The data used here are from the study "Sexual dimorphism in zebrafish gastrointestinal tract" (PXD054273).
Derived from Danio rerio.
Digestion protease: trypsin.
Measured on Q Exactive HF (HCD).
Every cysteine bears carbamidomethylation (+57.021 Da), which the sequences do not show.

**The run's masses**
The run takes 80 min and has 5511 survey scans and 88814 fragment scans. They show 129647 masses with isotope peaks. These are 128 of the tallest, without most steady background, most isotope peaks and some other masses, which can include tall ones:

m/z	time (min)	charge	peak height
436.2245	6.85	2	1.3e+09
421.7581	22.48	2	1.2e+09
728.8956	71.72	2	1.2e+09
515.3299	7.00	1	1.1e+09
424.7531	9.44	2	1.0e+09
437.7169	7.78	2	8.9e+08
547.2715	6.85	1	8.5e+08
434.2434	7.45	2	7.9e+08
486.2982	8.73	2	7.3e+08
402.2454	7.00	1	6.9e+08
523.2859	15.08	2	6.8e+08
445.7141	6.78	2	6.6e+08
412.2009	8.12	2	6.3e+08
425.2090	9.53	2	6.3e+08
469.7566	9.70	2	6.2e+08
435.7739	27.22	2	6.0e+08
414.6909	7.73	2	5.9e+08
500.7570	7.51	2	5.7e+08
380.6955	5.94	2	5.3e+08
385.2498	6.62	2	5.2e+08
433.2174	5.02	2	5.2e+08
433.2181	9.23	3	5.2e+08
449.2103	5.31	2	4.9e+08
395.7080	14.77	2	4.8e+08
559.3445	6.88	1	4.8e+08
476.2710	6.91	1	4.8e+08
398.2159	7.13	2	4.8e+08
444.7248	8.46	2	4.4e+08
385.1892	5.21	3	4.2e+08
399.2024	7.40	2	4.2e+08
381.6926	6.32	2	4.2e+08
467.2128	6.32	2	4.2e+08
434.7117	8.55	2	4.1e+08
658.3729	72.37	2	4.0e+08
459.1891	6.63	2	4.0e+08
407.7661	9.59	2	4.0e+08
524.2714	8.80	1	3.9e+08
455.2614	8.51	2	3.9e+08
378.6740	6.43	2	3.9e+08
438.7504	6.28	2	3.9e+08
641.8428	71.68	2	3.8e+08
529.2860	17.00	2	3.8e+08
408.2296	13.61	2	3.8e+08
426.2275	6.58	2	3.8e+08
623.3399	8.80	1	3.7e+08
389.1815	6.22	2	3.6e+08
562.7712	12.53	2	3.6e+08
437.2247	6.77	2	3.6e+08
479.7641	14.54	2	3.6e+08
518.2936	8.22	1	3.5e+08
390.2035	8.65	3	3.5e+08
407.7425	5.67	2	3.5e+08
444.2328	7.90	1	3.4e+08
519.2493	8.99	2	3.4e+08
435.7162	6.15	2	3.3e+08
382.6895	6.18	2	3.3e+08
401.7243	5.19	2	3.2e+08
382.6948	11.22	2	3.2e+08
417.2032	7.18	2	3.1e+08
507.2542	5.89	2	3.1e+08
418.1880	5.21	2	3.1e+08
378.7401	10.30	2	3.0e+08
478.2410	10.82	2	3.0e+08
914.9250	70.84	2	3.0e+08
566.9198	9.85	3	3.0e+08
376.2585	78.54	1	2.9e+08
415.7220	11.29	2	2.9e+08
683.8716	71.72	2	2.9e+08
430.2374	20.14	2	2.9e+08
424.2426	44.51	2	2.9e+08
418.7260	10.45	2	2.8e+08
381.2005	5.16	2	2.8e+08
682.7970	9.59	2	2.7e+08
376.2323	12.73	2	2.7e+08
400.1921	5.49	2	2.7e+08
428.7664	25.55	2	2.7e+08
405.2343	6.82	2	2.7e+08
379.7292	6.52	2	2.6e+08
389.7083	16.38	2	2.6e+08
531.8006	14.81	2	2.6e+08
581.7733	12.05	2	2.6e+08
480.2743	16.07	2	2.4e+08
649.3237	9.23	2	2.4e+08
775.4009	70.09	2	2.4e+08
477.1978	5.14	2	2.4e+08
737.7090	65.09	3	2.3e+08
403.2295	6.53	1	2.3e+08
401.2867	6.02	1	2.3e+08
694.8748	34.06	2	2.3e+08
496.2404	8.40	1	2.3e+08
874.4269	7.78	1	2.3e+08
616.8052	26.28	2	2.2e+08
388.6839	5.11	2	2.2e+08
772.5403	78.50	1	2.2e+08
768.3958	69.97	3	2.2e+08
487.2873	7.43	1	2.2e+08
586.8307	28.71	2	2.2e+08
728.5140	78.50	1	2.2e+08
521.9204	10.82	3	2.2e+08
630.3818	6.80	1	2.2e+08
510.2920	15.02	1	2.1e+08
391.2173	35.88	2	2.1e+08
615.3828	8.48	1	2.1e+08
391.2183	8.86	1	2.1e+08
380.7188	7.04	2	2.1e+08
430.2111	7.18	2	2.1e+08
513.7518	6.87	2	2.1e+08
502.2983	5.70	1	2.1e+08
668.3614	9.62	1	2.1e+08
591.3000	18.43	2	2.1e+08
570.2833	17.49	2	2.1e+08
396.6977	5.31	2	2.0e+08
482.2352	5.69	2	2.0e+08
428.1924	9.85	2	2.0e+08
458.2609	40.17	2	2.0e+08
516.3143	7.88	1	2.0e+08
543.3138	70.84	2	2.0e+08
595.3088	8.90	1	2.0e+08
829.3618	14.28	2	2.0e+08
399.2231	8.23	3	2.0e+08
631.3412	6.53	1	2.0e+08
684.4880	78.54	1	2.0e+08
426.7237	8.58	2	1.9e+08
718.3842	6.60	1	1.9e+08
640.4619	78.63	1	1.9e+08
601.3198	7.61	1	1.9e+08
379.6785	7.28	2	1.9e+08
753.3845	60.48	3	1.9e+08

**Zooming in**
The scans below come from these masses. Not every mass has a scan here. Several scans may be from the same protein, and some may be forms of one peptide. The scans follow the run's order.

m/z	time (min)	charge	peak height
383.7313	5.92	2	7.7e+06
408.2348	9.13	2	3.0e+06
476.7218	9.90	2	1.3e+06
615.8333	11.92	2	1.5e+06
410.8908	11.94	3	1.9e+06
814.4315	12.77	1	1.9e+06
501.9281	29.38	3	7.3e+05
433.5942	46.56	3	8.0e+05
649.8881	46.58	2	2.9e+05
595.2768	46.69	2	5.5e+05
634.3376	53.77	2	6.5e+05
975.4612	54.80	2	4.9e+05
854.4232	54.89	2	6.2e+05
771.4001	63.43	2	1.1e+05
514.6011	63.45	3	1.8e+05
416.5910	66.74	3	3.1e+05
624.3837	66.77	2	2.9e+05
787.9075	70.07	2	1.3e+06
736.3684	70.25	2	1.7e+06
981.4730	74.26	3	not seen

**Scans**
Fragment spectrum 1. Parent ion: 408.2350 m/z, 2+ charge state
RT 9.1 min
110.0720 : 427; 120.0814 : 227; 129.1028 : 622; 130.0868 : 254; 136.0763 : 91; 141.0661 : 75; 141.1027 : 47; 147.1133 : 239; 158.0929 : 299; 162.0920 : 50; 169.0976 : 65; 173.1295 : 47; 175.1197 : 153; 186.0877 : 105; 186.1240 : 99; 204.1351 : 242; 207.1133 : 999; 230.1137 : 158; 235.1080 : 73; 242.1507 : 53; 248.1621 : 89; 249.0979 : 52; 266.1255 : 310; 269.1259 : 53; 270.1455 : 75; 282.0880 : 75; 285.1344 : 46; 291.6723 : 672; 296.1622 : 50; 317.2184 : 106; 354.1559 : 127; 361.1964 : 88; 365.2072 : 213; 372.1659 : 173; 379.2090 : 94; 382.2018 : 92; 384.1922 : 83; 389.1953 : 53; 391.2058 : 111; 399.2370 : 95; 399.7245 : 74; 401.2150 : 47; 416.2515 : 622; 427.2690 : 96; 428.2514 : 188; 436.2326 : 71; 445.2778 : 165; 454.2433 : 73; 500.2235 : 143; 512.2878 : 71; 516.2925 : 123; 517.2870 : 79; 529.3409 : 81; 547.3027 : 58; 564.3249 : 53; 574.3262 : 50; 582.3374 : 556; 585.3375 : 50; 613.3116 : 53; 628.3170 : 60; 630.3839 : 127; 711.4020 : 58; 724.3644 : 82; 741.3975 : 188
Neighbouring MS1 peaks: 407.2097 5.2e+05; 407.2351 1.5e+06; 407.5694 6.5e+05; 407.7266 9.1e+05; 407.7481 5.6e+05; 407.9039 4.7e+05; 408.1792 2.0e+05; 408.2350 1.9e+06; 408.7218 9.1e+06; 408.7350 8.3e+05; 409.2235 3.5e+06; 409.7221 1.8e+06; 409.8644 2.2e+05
Leading candidate: NATIAPTK (prob. 99%)
Protein: Tetraspanin (tspan7, B0VEQ2)
Peak assignments: 147.1133 (y1+), 248.1621 (y2+), 416.2515 (y4+), 529.3409 (y5+), 630.3839 (y6+), 186.0877 (b2+), 129.1028 (y1-H2O+), 130.0868 (y1-NH3+), 269.1259 (b3-H2O+), 158.0929 (a2+), 399.7245 (p-NH3++), 270.1455 (int. APT)

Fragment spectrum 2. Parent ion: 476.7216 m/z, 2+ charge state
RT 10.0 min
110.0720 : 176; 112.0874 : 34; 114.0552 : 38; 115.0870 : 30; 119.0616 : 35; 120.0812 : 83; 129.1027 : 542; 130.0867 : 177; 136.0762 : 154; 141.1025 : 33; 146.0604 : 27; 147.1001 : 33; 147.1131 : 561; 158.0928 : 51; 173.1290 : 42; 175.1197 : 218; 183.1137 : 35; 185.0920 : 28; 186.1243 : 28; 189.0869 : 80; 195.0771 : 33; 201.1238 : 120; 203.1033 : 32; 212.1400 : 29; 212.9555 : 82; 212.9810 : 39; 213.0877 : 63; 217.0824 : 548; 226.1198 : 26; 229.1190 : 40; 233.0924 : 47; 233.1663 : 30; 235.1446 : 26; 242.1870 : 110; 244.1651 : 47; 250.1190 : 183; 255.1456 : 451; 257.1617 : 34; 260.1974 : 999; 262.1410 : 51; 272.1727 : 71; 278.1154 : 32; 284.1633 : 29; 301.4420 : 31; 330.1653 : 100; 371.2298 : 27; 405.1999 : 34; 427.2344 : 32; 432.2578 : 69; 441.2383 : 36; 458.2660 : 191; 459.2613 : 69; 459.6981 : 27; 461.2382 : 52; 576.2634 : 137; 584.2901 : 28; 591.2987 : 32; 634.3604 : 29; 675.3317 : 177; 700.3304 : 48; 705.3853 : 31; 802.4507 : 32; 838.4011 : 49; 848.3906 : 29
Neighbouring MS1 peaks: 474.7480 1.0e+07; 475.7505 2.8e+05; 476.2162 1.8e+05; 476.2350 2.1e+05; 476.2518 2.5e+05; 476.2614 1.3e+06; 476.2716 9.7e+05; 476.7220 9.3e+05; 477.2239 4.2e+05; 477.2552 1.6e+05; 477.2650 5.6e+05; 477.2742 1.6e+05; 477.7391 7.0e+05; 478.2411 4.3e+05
Leading candidate: NYVDNAEK (prob. 98%)
Protein: Dedicator of cytokinesis protein 1 isoform X1 (dock1, A0AC58GW59)
Peak assignments: 147.1131 (y1+), 461.2382 (y4+), 576.2634 (y5+), 675.3317 (y6+), 838.4011 (y7+), 278.1154 (b2+), 129.1027 (y1-H2O+), 130.0867 (y1-NH3+), 330.1653 (y3-NH3+), 250.1190 (a2+), 136.0762 (imm Y)

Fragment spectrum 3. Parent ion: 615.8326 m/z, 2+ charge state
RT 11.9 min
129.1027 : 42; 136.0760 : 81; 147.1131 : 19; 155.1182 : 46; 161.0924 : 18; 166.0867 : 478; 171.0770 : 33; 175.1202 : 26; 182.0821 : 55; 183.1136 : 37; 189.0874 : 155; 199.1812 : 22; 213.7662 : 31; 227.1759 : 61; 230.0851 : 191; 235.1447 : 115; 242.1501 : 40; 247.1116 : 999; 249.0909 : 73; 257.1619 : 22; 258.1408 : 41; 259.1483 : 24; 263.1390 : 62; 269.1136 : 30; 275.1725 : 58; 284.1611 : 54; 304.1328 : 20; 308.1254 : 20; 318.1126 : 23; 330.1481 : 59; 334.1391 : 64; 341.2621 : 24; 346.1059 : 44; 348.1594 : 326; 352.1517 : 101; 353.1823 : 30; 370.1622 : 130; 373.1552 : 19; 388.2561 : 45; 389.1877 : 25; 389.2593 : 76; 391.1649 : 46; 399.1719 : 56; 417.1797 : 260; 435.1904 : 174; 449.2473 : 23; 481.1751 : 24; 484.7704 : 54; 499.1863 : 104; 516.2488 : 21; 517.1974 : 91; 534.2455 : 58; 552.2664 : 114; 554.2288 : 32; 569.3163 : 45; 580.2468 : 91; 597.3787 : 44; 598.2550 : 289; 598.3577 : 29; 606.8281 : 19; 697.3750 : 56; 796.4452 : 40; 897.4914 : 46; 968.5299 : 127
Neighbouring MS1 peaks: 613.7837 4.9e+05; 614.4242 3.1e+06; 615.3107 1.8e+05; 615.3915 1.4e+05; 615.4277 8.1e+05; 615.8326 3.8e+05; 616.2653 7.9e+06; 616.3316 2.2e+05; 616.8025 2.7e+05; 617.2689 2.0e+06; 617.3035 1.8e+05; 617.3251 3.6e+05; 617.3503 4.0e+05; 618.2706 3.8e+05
Leading candidate: YVATVQHTVGR (prob. 90%)
Protein: Prolyl endopeptidase isoform X1 (LOC101886774, A0AC58I1G7)
Peak assignments: 175.1202 (y1+), 569.3163 (y5+), 697.3750 (y6+), 796.4452 (y7+), 897.4914 (y8+), 449.2473 (y8++), 968.5299 (y9+), 484.7704 (y9++), 263.1390 (b2+), 235.1447 (a2+), 606.8281 (p-H2O++), 136.0760 (imm Y)

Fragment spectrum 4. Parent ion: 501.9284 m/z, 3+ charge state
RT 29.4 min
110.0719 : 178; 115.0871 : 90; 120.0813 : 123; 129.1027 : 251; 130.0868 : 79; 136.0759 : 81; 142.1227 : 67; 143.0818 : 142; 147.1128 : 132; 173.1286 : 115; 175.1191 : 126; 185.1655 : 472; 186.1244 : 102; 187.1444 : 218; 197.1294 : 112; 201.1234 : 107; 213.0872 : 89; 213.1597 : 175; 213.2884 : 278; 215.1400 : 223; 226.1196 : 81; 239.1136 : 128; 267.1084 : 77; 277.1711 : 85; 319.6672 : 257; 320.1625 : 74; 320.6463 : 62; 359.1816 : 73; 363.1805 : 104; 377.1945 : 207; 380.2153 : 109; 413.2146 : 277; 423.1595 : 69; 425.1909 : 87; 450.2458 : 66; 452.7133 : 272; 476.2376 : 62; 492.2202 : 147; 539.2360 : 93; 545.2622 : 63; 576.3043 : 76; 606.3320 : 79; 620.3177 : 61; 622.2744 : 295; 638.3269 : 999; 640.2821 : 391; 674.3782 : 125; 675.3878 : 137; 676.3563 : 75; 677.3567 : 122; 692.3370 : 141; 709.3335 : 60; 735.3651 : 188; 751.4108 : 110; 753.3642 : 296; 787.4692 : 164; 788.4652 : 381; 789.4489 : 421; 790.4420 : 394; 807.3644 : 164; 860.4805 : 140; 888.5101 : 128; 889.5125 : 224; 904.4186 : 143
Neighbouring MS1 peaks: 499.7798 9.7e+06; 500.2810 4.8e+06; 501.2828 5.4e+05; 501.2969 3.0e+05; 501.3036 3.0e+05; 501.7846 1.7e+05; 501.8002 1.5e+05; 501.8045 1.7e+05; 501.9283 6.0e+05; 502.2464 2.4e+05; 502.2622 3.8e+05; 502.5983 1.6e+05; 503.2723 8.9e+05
Leading candidate: THWNTLIPQHEK (prob. 99%)
Protein: Prolyl endopeptidase isoform X1 (LOC101886774, A0AC58I1G7)
Peak assignments: 147.1128 (y1+), 413.2146 (y3+), 638.3269 (y5+), 319.6672 (y5++), 751.4108 (y6+), 239.1136 (b2+), 425.1909 (b3+), 539.2360 (b4+), 640.2821 (b5+), 320.6463 (b5++), 753.3642 (b6+), 129.1027 (y1-H2O+), 130.0868 (y1-NH3+), 620.3177 (y5-H2O+), 622.2744 (b5-H2O+), 735.3651 (b6-H2O+), 363.1805 (int. PQH), 492.2202 (int. PQHE), 110.0719 (imm H)

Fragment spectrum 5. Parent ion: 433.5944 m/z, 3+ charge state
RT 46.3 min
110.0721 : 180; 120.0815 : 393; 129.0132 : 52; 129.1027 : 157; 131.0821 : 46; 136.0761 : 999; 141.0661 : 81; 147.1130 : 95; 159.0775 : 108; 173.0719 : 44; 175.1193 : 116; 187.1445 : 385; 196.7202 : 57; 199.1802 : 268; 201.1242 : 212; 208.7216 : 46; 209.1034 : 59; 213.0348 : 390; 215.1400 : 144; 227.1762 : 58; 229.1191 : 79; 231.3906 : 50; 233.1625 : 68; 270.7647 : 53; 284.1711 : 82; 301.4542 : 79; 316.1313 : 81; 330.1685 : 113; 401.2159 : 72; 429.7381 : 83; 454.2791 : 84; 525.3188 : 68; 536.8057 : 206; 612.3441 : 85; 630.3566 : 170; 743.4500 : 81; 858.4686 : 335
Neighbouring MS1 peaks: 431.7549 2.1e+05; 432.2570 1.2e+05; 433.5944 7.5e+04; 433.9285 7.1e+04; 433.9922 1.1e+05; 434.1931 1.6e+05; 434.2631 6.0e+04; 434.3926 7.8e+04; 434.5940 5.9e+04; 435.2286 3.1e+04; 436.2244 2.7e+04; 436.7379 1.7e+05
Leading candidate: LITIDLTKPER (prob. 99%)
Protein: Prolyl endopeptidase isoform X1 (LOC101886774, A0AC58I1G7)
Peak assignments: 175.1193 (y1+), 401.2159 (y3+), 630.3566 (y5+), 743.4500 (y6+), 858.4686 (y7+), 429.7381 (y7++), 536.8057 (y9++), 227.1762 (b2+), 612.3441 (y5-H2O+), 199.1802 (a2+), 330.1685 (int. TID)

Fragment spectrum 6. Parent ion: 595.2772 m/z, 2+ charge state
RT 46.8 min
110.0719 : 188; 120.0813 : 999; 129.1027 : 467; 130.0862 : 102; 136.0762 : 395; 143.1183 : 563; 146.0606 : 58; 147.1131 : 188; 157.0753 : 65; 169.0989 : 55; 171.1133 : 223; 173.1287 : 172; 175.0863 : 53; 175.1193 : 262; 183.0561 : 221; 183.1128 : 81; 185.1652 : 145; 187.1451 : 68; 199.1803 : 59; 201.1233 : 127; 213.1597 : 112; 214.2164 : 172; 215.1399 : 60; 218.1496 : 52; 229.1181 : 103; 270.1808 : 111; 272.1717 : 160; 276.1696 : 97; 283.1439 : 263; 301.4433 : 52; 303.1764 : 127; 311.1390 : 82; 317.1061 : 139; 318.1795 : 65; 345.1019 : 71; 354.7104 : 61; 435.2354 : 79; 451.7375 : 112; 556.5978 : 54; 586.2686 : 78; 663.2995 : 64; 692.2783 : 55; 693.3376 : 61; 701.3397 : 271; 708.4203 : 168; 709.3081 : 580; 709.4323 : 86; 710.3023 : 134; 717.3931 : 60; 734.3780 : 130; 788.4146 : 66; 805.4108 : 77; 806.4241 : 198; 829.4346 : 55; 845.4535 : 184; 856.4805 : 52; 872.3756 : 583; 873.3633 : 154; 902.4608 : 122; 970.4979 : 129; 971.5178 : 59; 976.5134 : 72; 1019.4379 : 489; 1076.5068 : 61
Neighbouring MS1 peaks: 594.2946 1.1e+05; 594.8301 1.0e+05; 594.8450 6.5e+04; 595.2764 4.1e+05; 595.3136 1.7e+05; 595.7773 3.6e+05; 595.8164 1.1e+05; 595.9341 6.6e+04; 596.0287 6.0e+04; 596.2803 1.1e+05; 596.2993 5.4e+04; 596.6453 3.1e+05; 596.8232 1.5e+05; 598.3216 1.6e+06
Leading candidate: GIFYNCYPR (prob. 99%)
Protein: Prolyl endopeptidase isoform X1 (LOC101886774, A0AC58I1G7)
Peak assignments: 175.1193 (y1+), 272.1717 (y2+), 435.2354 (y3+), 709.3081 (y5+), 872.3756 (y6+), 1019.4379 (y7+), 171.1133 (b2+), 318.1795 (b3+), 692.2783 (y5-NH3+), 143.1183 (a2+), 586.2686 (p-H2O++), 283.1439 (int. FY-CO), 311.1390 (int. FY), 120.0813 (imm F), 136.0762 (imm Y)

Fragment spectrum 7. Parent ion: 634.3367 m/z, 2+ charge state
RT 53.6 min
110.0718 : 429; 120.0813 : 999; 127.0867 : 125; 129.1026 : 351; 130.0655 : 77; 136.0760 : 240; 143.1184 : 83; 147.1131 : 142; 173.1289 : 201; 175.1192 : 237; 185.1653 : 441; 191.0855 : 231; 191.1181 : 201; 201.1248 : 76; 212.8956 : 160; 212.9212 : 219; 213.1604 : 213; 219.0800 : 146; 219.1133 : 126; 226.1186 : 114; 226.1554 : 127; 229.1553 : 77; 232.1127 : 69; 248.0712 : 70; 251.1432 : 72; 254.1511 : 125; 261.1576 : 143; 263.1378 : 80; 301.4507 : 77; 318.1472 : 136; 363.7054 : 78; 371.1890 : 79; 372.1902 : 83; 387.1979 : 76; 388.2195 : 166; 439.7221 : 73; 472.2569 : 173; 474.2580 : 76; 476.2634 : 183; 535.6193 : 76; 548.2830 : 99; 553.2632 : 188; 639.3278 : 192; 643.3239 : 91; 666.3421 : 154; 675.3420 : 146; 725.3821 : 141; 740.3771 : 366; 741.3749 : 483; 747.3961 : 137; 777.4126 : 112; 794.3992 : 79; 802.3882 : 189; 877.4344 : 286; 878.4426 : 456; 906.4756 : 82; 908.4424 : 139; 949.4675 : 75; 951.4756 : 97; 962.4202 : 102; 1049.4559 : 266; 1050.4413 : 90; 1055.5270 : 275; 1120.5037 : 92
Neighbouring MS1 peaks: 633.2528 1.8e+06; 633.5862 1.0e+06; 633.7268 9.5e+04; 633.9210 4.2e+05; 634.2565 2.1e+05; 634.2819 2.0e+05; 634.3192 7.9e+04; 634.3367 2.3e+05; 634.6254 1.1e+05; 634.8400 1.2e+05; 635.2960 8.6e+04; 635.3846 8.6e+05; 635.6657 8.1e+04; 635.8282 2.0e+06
Leading candidate: VLFNQLYENK (prob. 99%)
Protein: Dedicator of cytokinesis protein 1 isoform X1 (dock1, A0AC58GW59)
Peak assignments: 147.1131 (y1+), 261.1576 (y2+), 553.2632 (y4+), 666.3421 (y5+), 794.3992 (y6+), 908.4424 (y7+), 1055.5270 (y8+), 213.1604 (b2+), 129.1026 (y1-H2O+), 372.1902 (y3-H2O+), 185.1653 (a2+), 120.0813 (imm F), 136.0760 (imm Y)
Looks chimeric with: FASCYYGPFR (2+, m/z 634.28): 175.1192 (y1+), 219.1133 (b2+), 476.2634 (y4+), 639.3278 (y5+), 802.3882 (y6+), 962.4202 (y7+), 1049.4559 (y8+)

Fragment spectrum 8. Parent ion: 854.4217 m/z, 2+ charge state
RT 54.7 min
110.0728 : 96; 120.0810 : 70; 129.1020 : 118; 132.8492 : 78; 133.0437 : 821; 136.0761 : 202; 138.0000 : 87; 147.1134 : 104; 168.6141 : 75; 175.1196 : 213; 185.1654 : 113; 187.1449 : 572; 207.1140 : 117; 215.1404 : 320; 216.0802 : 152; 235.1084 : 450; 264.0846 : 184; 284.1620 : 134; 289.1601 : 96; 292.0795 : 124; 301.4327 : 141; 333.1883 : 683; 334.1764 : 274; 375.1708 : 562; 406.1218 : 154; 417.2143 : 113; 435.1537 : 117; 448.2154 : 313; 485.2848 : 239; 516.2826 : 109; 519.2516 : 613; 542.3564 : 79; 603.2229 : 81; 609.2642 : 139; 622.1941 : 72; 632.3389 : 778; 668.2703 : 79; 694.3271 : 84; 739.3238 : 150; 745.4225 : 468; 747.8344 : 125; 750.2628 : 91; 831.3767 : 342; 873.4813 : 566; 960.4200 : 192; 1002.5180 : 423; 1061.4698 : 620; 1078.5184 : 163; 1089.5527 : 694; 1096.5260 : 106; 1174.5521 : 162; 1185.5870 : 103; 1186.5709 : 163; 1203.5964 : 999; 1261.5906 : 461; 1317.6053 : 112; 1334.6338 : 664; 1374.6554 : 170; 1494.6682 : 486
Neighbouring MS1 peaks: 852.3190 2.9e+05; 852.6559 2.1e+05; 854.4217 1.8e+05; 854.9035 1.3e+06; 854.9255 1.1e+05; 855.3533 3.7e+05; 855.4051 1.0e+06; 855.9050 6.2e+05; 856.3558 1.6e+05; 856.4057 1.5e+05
Leading candidate: YAVLSITEGCEPVNR (prob. 99%)
Protein: Prolyl endopeptidase isoform X1 (LOC101886774, A0AC58I1G7)
Peak assignments: 175.1196 (y1+), 289.1601 (y2+), 485.2848 (y4+), 831.3767 (y7+), 960.4200 (y8+), 1061.4698 (y9+), 1174.5521 (y10+), 1261.5906 (y11+), 1374.6554 (y12+), 235.1084 (b2+), 334.1764 (b3+), 516.2826 (b5-H2O+), 207.1140 (a2+), 133.0437 (imm C(cam)), 136.0761 (imm Y)
Looks chimeric with: TLCMNSEQILADGTR (2+, m/z 854.90): 215.1404 (b2+), 333.1883 (y3+), 375.1708 (b3+), 448.2154 (y4+), 519.2516 (y5+), 632.3389 (y6+), 745.4225 (y7+), 873.4813 (y8+), 1002.5180 (y9+), 1089.5527 (y10+), 1203.5964 (y11+), 1334.6338 (y12+), 1494.6682 (y13+)

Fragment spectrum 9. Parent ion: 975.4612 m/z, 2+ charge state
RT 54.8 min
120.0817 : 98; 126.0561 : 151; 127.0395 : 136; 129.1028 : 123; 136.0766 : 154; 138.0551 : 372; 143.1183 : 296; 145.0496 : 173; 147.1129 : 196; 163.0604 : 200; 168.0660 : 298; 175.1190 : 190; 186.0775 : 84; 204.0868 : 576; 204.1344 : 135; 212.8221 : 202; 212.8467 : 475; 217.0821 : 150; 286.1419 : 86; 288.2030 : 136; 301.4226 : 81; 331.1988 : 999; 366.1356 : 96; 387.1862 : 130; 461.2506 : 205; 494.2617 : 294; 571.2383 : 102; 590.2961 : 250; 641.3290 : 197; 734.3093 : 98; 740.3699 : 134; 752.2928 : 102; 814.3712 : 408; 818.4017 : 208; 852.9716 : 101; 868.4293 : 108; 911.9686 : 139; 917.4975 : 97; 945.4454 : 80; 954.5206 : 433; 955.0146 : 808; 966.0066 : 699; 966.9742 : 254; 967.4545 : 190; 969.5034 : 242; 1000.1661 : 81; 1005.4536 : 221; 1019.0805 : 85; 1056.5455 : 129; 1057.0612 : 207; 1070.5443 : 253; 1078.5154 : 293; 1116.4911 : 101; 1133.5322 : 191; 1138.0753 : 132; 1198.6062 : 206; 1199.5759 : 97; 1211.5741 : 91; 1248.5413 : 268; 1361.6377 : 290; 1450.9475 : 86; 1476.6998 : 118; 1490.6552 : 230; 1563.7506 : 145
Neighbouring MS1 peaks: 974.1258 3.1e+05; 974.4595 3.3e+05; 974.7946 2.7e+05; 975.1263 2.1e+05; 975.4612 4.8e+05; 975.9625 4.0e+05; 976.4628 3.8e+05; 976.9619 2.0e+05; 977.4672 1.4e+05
Leading candidate: GIDTSDYQTTQVFYPSK (prob. 99%)
Protein: Prolyl endopeptidase isoform X1 (LOC101886774, A0AC58I1G7)
Peak assignments: 147.1129 (y1+), 331.1988 (y3+), 494.2617 (y4+), 641.3290 (y5+), 969.5034 (y8+), 1070.5443 (y9+), 1198.6062 (y10+), 1476.6998 (y12+), 1563.7506 (y13+), 286.1419 (b3+), 387.1862 (b4+), 129.1028 (y1-H2O+), 571.2383 (b6-H2O+), 734.3093 (b7-H2O+), 143.1183 (a2+), 120.0817 (imm F), 136.0766 (imm Y)

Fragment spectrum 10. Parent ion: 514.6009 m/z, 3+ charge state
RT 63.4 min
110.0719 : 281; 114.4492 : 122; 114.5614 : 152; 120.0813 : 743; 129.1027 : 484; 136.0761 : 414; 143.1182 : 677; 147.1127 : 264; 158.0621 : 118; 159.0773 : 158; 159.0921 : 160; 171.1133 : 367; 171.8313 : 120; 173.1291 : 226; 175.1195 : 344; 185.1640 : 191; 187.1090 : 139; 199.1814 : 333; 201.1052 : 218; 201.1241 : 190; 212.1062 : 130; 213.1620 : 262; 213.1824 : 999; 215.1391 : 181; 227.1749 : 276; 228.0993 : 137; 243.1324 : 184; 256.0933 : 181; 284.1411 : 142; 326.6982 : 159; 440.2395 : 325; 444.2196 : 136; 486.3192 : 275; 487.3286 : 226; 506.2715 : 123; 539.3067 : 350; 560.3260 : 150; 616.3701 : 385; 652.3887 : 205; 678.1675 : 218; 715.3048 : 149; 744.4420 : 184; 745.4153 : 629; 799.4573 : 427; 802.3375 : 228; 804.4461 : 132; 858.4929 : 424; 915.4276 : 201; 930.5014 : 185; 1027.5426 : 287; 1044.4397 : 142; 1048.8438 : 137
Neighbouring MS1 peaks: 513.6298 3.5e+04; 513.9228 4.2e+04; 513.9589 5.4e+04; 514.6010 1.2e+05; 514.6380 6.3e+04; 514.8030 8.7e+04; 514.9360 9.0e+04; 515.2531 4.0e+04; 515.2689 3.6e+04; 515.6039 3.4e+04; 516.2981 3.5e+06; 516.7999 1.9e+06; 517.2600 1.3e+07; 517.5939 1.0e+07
Leading candidate: DGTQIPMFLVHQR (prob. 99%)
Protein: Prolyl endopeptidase isoform X1 (LOC101886774, A0AC58I1G7)
Peak assignments: 175.1195 (y1+), 440.2395 (y3+), 539.3067 (y4+), 652.3887 (y5+), 326.6982 (y5++), 799.4573 (y6+), 930.5014 (y7+), 1027.5426 (y8+), 212.1062 (y3-NH3++), 256.0933 (b3-H2O+), 110.0719 (imm H), 120.0813 (imm F)

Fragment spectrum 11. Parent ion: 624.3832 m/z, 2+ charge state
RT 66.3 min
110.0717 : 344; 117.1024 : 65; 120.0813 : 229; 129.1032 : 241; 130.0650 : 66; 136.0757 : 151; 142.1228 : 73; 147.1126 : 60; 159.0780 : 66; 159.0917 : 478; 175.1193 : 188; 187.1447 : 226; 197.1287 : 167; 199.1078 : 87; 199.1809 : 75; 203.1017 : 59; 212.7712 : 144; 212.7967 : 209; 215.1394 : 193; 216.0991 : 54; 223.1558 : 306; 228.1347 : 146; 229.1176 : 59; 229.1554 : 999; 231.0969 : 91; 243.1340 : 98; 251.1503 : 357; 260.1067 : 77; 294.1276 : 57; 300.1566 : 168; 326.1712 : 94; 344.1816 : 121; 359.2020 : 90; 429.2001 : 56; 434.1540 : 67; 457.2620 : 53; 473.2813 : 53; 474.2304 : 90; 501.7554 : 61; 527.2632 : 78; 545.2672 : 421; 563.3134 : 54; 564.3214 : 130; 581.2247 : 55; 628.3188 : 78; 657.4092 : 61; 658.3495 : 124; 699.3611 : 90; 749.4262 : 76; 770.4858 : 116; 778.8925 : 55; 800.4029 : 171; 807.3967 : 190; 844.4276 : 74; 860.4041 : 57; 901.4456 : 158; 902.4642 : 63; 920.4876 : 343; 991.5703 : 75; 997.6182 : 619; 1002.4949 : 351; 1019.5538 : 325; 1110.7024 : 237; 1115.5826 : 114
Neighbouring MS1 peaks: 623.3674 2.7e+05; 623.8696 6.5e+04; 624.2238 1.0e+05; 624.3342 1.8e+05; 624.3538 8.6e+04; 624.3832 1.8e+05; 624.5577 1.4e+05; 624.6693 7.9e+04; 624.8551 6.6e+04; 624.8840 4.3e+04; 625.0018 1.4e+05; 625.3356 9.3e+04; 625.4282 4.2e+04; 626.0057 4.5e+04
Leading candidate: HLGGILAIANIR (prob. 99%)
Protein: Prolyl endopeptidase isoform X1 (LOC101886774, A0AC58I1G7)
Peak assignments: 175.1193 (y1+), 473.2813 (y4+), 657.4092 (y6+), 770.4858 (y7+), 997.6182 (y10+), 1110.7024 (y11+), 251.1503 (b2+), 223.1558 (a2+), 228.1347 (int. LGG), 110.0717 (imm H)
Looks chimeric with: ITEIIDAITTTATSHQR (3+, m/z 624.33): 215.1394 (b2+), 344.1816 (b3+), 628.3188 (y5+), 800.4029 (y7+), 901.4456 (y8+), 1002.4949 (y9+), 1115.5826 (y10+)

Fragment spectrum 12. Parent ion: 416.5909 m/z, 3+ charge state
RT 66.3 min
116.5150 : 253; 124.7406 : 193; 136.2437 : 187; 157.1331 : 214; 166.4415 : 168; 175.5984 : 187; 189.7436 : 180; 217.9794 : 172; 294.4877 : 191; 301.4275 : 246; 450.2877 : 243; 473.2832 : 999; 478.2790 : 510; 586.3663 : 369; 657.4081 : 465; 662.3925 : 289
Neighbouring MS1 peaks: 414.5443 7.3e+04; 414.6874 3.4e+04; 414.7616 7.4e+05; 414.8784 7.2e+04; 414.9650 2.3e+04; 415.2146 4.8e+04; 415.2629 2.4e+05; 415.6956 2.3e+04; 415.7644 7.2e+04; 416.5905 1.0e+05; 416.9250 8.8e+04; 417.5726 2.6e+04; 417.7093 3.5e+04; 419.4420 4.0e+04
Leading candidate: HLGGILAIANIR (prob. 90%)
Protein: Prolyl endopeptidase isoform X1 (LOC101886774, A0AC58I1G7)
Peak assignments: 473.2832 (y4+), 586.3663 (y5+), 657.4081 (y6+), 478.2790 (b5+), 662.3925 (b7+)

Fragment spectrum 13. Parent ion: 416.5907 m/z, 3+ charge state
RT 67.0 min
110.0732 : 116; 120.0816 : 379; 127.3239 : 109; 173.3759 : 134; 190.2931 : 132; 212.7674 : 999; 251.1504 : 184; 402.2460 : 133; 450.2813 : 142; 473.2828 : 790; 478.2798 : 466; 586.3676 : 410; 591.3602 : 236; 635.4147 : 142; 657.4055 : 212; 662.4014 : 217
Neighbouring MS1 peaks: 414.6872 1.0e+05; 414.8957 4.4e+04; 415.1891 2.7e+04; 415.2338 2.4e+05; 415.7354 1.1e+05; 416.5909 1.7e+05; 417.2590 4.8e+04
The same precursor as scan 12. Shared peaks include that scan's b5+, b7+, y4+, y5+ and y6+.
Leading candidate: HLGGILAIANIR (prob. 99%)
Protein: Prolyl endopeptidase isoform X1 (LOC101886774, A0AC58I1G7)
Peak assignments: 402.2460 (y3+), 473.2828 (y4+), 586.3676 (y5+), 657.4055 (y6+), 251.1504 (b2+), 478.2798 (b5+), 591.3602 (b6+), 662.4014 (b7+), 450.2813 (a5+), 110.0732 (imm H)

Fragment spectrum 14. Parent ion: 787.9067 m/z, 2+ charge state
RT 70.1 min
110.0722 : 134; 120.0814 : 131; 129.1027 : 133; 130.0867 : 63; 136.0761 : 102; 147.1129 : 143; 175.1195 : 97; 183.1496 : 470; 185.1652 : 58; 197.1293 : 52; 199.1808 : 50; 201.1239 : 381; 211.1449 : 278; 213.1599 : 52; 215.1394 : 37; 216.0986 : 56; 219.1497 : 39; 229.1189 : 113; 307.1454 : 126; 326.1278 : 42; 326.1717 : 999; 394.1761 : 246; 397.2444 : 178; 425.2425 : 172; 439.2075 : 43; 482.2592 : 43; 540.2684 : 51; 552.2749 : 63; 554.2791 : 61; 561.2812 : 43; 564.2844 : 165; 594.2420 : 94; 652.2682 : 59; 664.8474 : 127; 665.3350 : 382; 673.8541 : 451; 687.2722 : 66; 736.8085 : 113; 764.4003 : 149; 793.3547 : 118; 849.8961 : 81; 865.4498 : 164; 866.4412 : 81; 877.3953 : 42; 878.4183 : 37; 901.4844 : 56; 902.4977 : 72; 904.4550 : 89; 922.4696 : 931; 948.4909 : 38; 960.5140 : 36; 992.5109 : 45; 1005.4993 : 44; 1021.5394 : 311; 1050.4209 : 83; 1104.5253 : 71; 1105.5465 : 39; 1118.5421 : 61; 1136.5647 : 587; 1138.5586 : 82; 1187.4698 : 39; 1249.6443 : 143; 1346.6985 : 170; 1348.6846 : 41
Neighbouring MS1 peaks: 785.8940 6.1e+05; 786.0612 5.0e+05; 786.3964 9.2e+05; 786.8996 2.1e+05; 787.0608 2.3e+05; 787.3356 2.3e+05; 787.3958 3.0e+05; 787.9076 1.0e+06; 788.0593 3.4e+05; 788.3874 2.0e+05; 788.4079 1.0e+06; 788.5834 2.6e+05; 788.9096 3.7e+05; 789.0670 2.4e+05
Leading candidate: DLPLDVGTVTGLSCK (prob. 99%)
Protein: Prolyl endopeptidase isoform X1 (LOC101886774, A0AC58I1G7)
Peak assignments: 147.1129 (y1+), 307.1454 (y2+), 394.1761 (y3+), 564.2844 (y5+), 665.3350 (y6+), 764.4003 (y7+), 865.4498 (y8+), 922.4696 (y9+), 1021.5394 (y10+), 1136.5647 (y11+), 1249.6443 (y12+), 1346.6985 (y13+), 673.8541 (y13++), 229.1189 (b2+), 326.1717 (b3+), 554.2791 (b5+), 129.1027 (y1-H2O+), 130.0867 (y1-NH3+), 904.4550 (y9-H2O+), 1118.5421 (y11-H2O+), 664.8474 (y13-H2O++), 201.1239 (a2+), 183.1496 (int. LP-CO), 211.1449 (int. LP), 425.2425 (int. PLDV), 482.2592 (int. PLDVG)

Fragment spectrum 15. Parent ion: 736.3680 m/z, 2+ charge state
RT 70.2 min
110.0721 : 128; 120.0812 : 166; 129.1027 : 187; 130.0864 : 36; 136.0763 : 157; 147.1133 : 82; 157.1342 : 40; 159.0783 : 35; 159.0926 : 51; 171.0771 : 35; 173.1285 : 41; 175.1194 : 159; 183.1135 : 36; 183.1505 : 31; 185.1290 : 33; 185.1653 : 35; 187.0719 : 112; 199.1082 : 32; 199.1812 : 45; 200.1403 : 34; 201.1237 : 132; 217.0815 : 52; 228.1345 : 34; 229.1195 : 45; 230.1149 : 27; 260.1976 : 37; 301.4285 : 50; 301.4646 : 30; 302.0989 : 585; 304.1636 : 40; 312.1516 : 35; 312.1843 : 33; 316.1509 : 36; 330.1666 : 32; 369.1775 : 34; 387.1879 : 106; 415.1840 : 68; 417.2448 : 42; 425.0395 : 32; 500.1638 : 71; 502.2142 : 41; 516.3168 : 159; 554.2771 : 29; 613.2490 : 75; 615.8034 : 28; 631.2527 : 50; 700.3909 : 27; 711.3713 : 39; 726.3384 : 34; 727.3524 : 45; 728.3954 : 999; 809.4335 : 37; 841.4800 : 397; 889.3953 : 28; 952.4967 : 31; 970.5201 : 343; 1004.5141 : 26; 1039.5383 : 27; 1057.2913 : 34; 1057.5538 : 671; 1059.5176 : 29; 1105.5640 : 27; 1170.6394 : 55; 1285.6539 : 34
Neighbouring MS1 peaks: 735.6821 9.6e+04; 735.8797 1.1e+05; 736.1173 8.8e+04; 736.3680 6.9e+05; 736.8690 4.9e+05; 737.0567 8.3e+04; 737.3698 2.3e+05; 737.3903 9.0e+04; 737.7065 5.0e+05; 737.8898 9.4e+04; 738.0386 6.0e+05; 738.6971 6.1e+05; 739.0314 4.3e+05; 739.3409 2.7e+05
Leading candidate: ADDLSELPDVLER (prob. 99%)
Protein: Prolyl endopeptidase isoform X1 (LOC101886774, A0AC58I1G7)
Peak assignments: 175.1194 (y1+), 304.1636 (y2+), 417.2448 (y3+), 516.3168 (y4+), 728.3954 (y6+), 841.4800 (y7+), 970.5201 (y8+), 1057.5538 (y9+), 1170.6394 (y10+), 1285.6539 (y11+), 187.0719 (b2+), 302.0989 (b3+), 415.1840 (b4+), 502.2142 (b5+), 631.2527 (b6+), 711.3713 (y6-NH3+), 1039.5383 (y9-H2O+), 613.2490 (b6-H2O+), 726.3384 (b7-H2O+), 159.0783 (a2+), 387.1879 (a4+), 173.1285 (int. LS-CO), 183.1135 (int. LS-H2O), 201.1237 (int. LS), 217.0815 (int. SE), 229.1195 (int. DL), 316.1509 (int. DLS), 330.1666 (int. LSE)

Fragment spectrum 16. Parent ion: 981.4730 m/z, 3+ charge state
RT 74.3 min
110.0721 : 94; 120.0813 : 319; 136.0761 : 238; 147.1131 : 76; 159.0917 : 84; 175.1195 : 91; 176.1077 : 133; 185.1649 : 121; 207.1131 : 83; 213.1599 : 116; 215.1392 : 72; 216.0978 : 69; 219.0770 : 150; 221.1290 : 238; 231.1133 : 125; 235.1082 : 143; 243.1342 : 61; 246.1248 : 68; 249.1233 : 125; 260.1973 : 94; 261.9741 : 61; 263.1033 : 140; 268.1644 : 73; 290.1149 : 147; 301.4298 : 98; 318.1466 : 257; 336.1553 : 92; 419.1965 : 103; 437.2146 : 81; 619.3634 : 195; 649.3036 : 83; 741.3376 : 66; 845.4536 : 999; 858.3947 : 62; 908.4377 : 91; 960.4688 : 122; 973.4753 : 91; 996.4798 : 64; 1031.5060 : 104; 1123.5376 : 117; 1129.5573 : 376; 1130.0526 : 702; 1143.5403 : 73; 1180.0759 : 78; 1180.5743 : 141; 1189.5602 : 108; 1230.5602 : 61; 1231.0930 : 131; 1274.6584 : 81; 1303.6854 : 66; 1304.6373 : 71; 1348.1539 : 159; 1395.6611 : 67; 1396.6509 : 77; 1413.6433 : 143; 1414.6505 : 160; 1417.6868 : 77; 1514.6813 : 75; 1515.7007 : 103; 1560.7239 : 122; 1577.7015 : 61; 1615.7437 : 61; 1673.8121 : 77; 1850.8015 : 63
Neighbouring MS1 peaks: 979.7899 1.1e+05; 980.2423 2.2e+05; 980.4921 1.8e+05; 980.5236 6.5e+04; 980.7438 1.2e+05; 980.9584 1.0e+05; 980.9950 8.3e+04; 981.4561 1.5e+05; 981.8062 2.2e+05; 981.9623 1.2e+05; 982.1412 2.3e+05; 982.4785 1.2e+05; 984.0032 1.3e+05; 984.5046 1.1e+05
Leading candidate: FTSFTTPGIIYHCDLSAADPEPTVFR (prob. 90%)
Protein: Prolyl endopeptidase isoform X1 (LOC101886774, A0AC58I1G7)
Peak assignments: 175.1195 (y1+), 619.3634 (y5+), 845.4536 (y7+), 960.4688 (y8+), 1031.5060 (y9+), 1417.6868 (y13+), 1577.7015 (y14+), 1129.5573 (y20++), 1180.0759 (y21++), 249.1233 (b2+), 336.1553 (b3+), 1560.7239 (y14-NH3+), 231.1133 (b2-H2O+), 318.1466 (b3-H2O+), 221.1290 (a2+), 207.1131 (int. SF-CO), 235.1082 (int. SF), 268.1644 (int. PGI), 110.0721 (imm H), 120.0813 (imm F), 136.0761 (imm Y), 1130.0526 (y20++ 13C), 1180.5743 (y21++ 13C)

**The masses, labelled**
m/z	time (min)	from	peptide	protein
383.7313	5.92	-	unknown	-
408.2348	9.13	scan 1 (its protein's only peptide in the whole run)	NATIAPTK	tspan7 (rests on one peptide)
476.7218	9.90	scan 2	NYVDNAEK	dock1
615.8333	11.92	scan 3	YVATVQHTVGR	Prolyl endopeptidase isoform X1 (A0AC58I1G7)
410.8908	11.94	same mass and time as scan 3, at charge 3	YVATVQHTVGR	Prolyl endopeptidase isoform X1 (A0AC58I1G7)
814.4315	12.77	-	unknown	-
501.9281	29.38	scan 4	THWNTLIPQHEK	Prolyl endopeptidase isoform X1 (A0AC58I1G7)
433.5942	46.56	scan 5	LITIDLTKPER	Prolyl endopeptidase isoform X1 (A0AC58I1G7)
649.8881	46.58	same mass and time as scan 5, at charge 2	LITIDLTKPER	Prolyl endopeptidase isoform X1 (A0AC58I1G7)
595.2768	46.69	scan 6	GIFYNCYPR	Prolyl endopeptidase isoform X1 (A0AC58I1G7)
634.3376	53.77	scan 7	VLFNQLYENK	dock1
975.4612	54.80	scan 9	GIDTSDYQTTQVFYPSK	Prolyl endopeptidase isoform X1 (A0AC58I1G7)
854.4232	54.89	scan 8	YAVLSITEGCEPVNR	Prolyl endopeptidase isoform X1 (A0AC58I1G7)
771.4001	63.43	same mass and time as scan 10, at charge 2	DGTQIPMFLVHQR	Prolyl endopeptidase isoform X1 (A0AC58I1G7)
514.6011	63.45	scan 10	DGTQIPMFLVHQR	Prolyl endopeptidase isoform X1 (A0AC58I1G7)
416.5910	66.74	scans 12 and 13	HLGGILAIANIR	Prolyl endopeptidase isoform X1 (A0AC58I1G7)
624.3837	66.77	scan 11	HLGGILAIANIR	Prolyl endopeptidase isoform X1 (A0AC58I1G7)
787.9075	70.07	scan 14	DLPLDVGTVTGLSCK	Prolyl endopeptidase isoform X1 (A0AC58I1G7)
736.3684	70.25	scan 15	ADDLSELPDVLER	Prolyl endopeptidase isoform X1 (A0AC58I1G7)
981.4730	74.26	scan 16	FTSFTTPGIIYHCDLSAADPEPTVFR	Prolyl endopeptidase isoform X1 (A0AC58I1G7)

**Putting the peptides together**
- Scans 2 and 7: 2 peptides of Dedicator of cytokinesis protein 1 isoform X1 (dock1, A0AC58GW59). These scans cover residues 739-746 and 770-779 of its 1886 residues.
- Scans 3, 4, 5, 6, 8, 9, 10, 11, 12, 13, 14, 15 and 16: 11 peptides of Prolyl endopeptidase isoform X1 (LOC101886774, A0AC58I1G7). These scans cover residues 157-169, 183-191, 245-259, 312-334, 373-387, 397-422, 428-457, 493-504 and 649-659 of its 707 residues.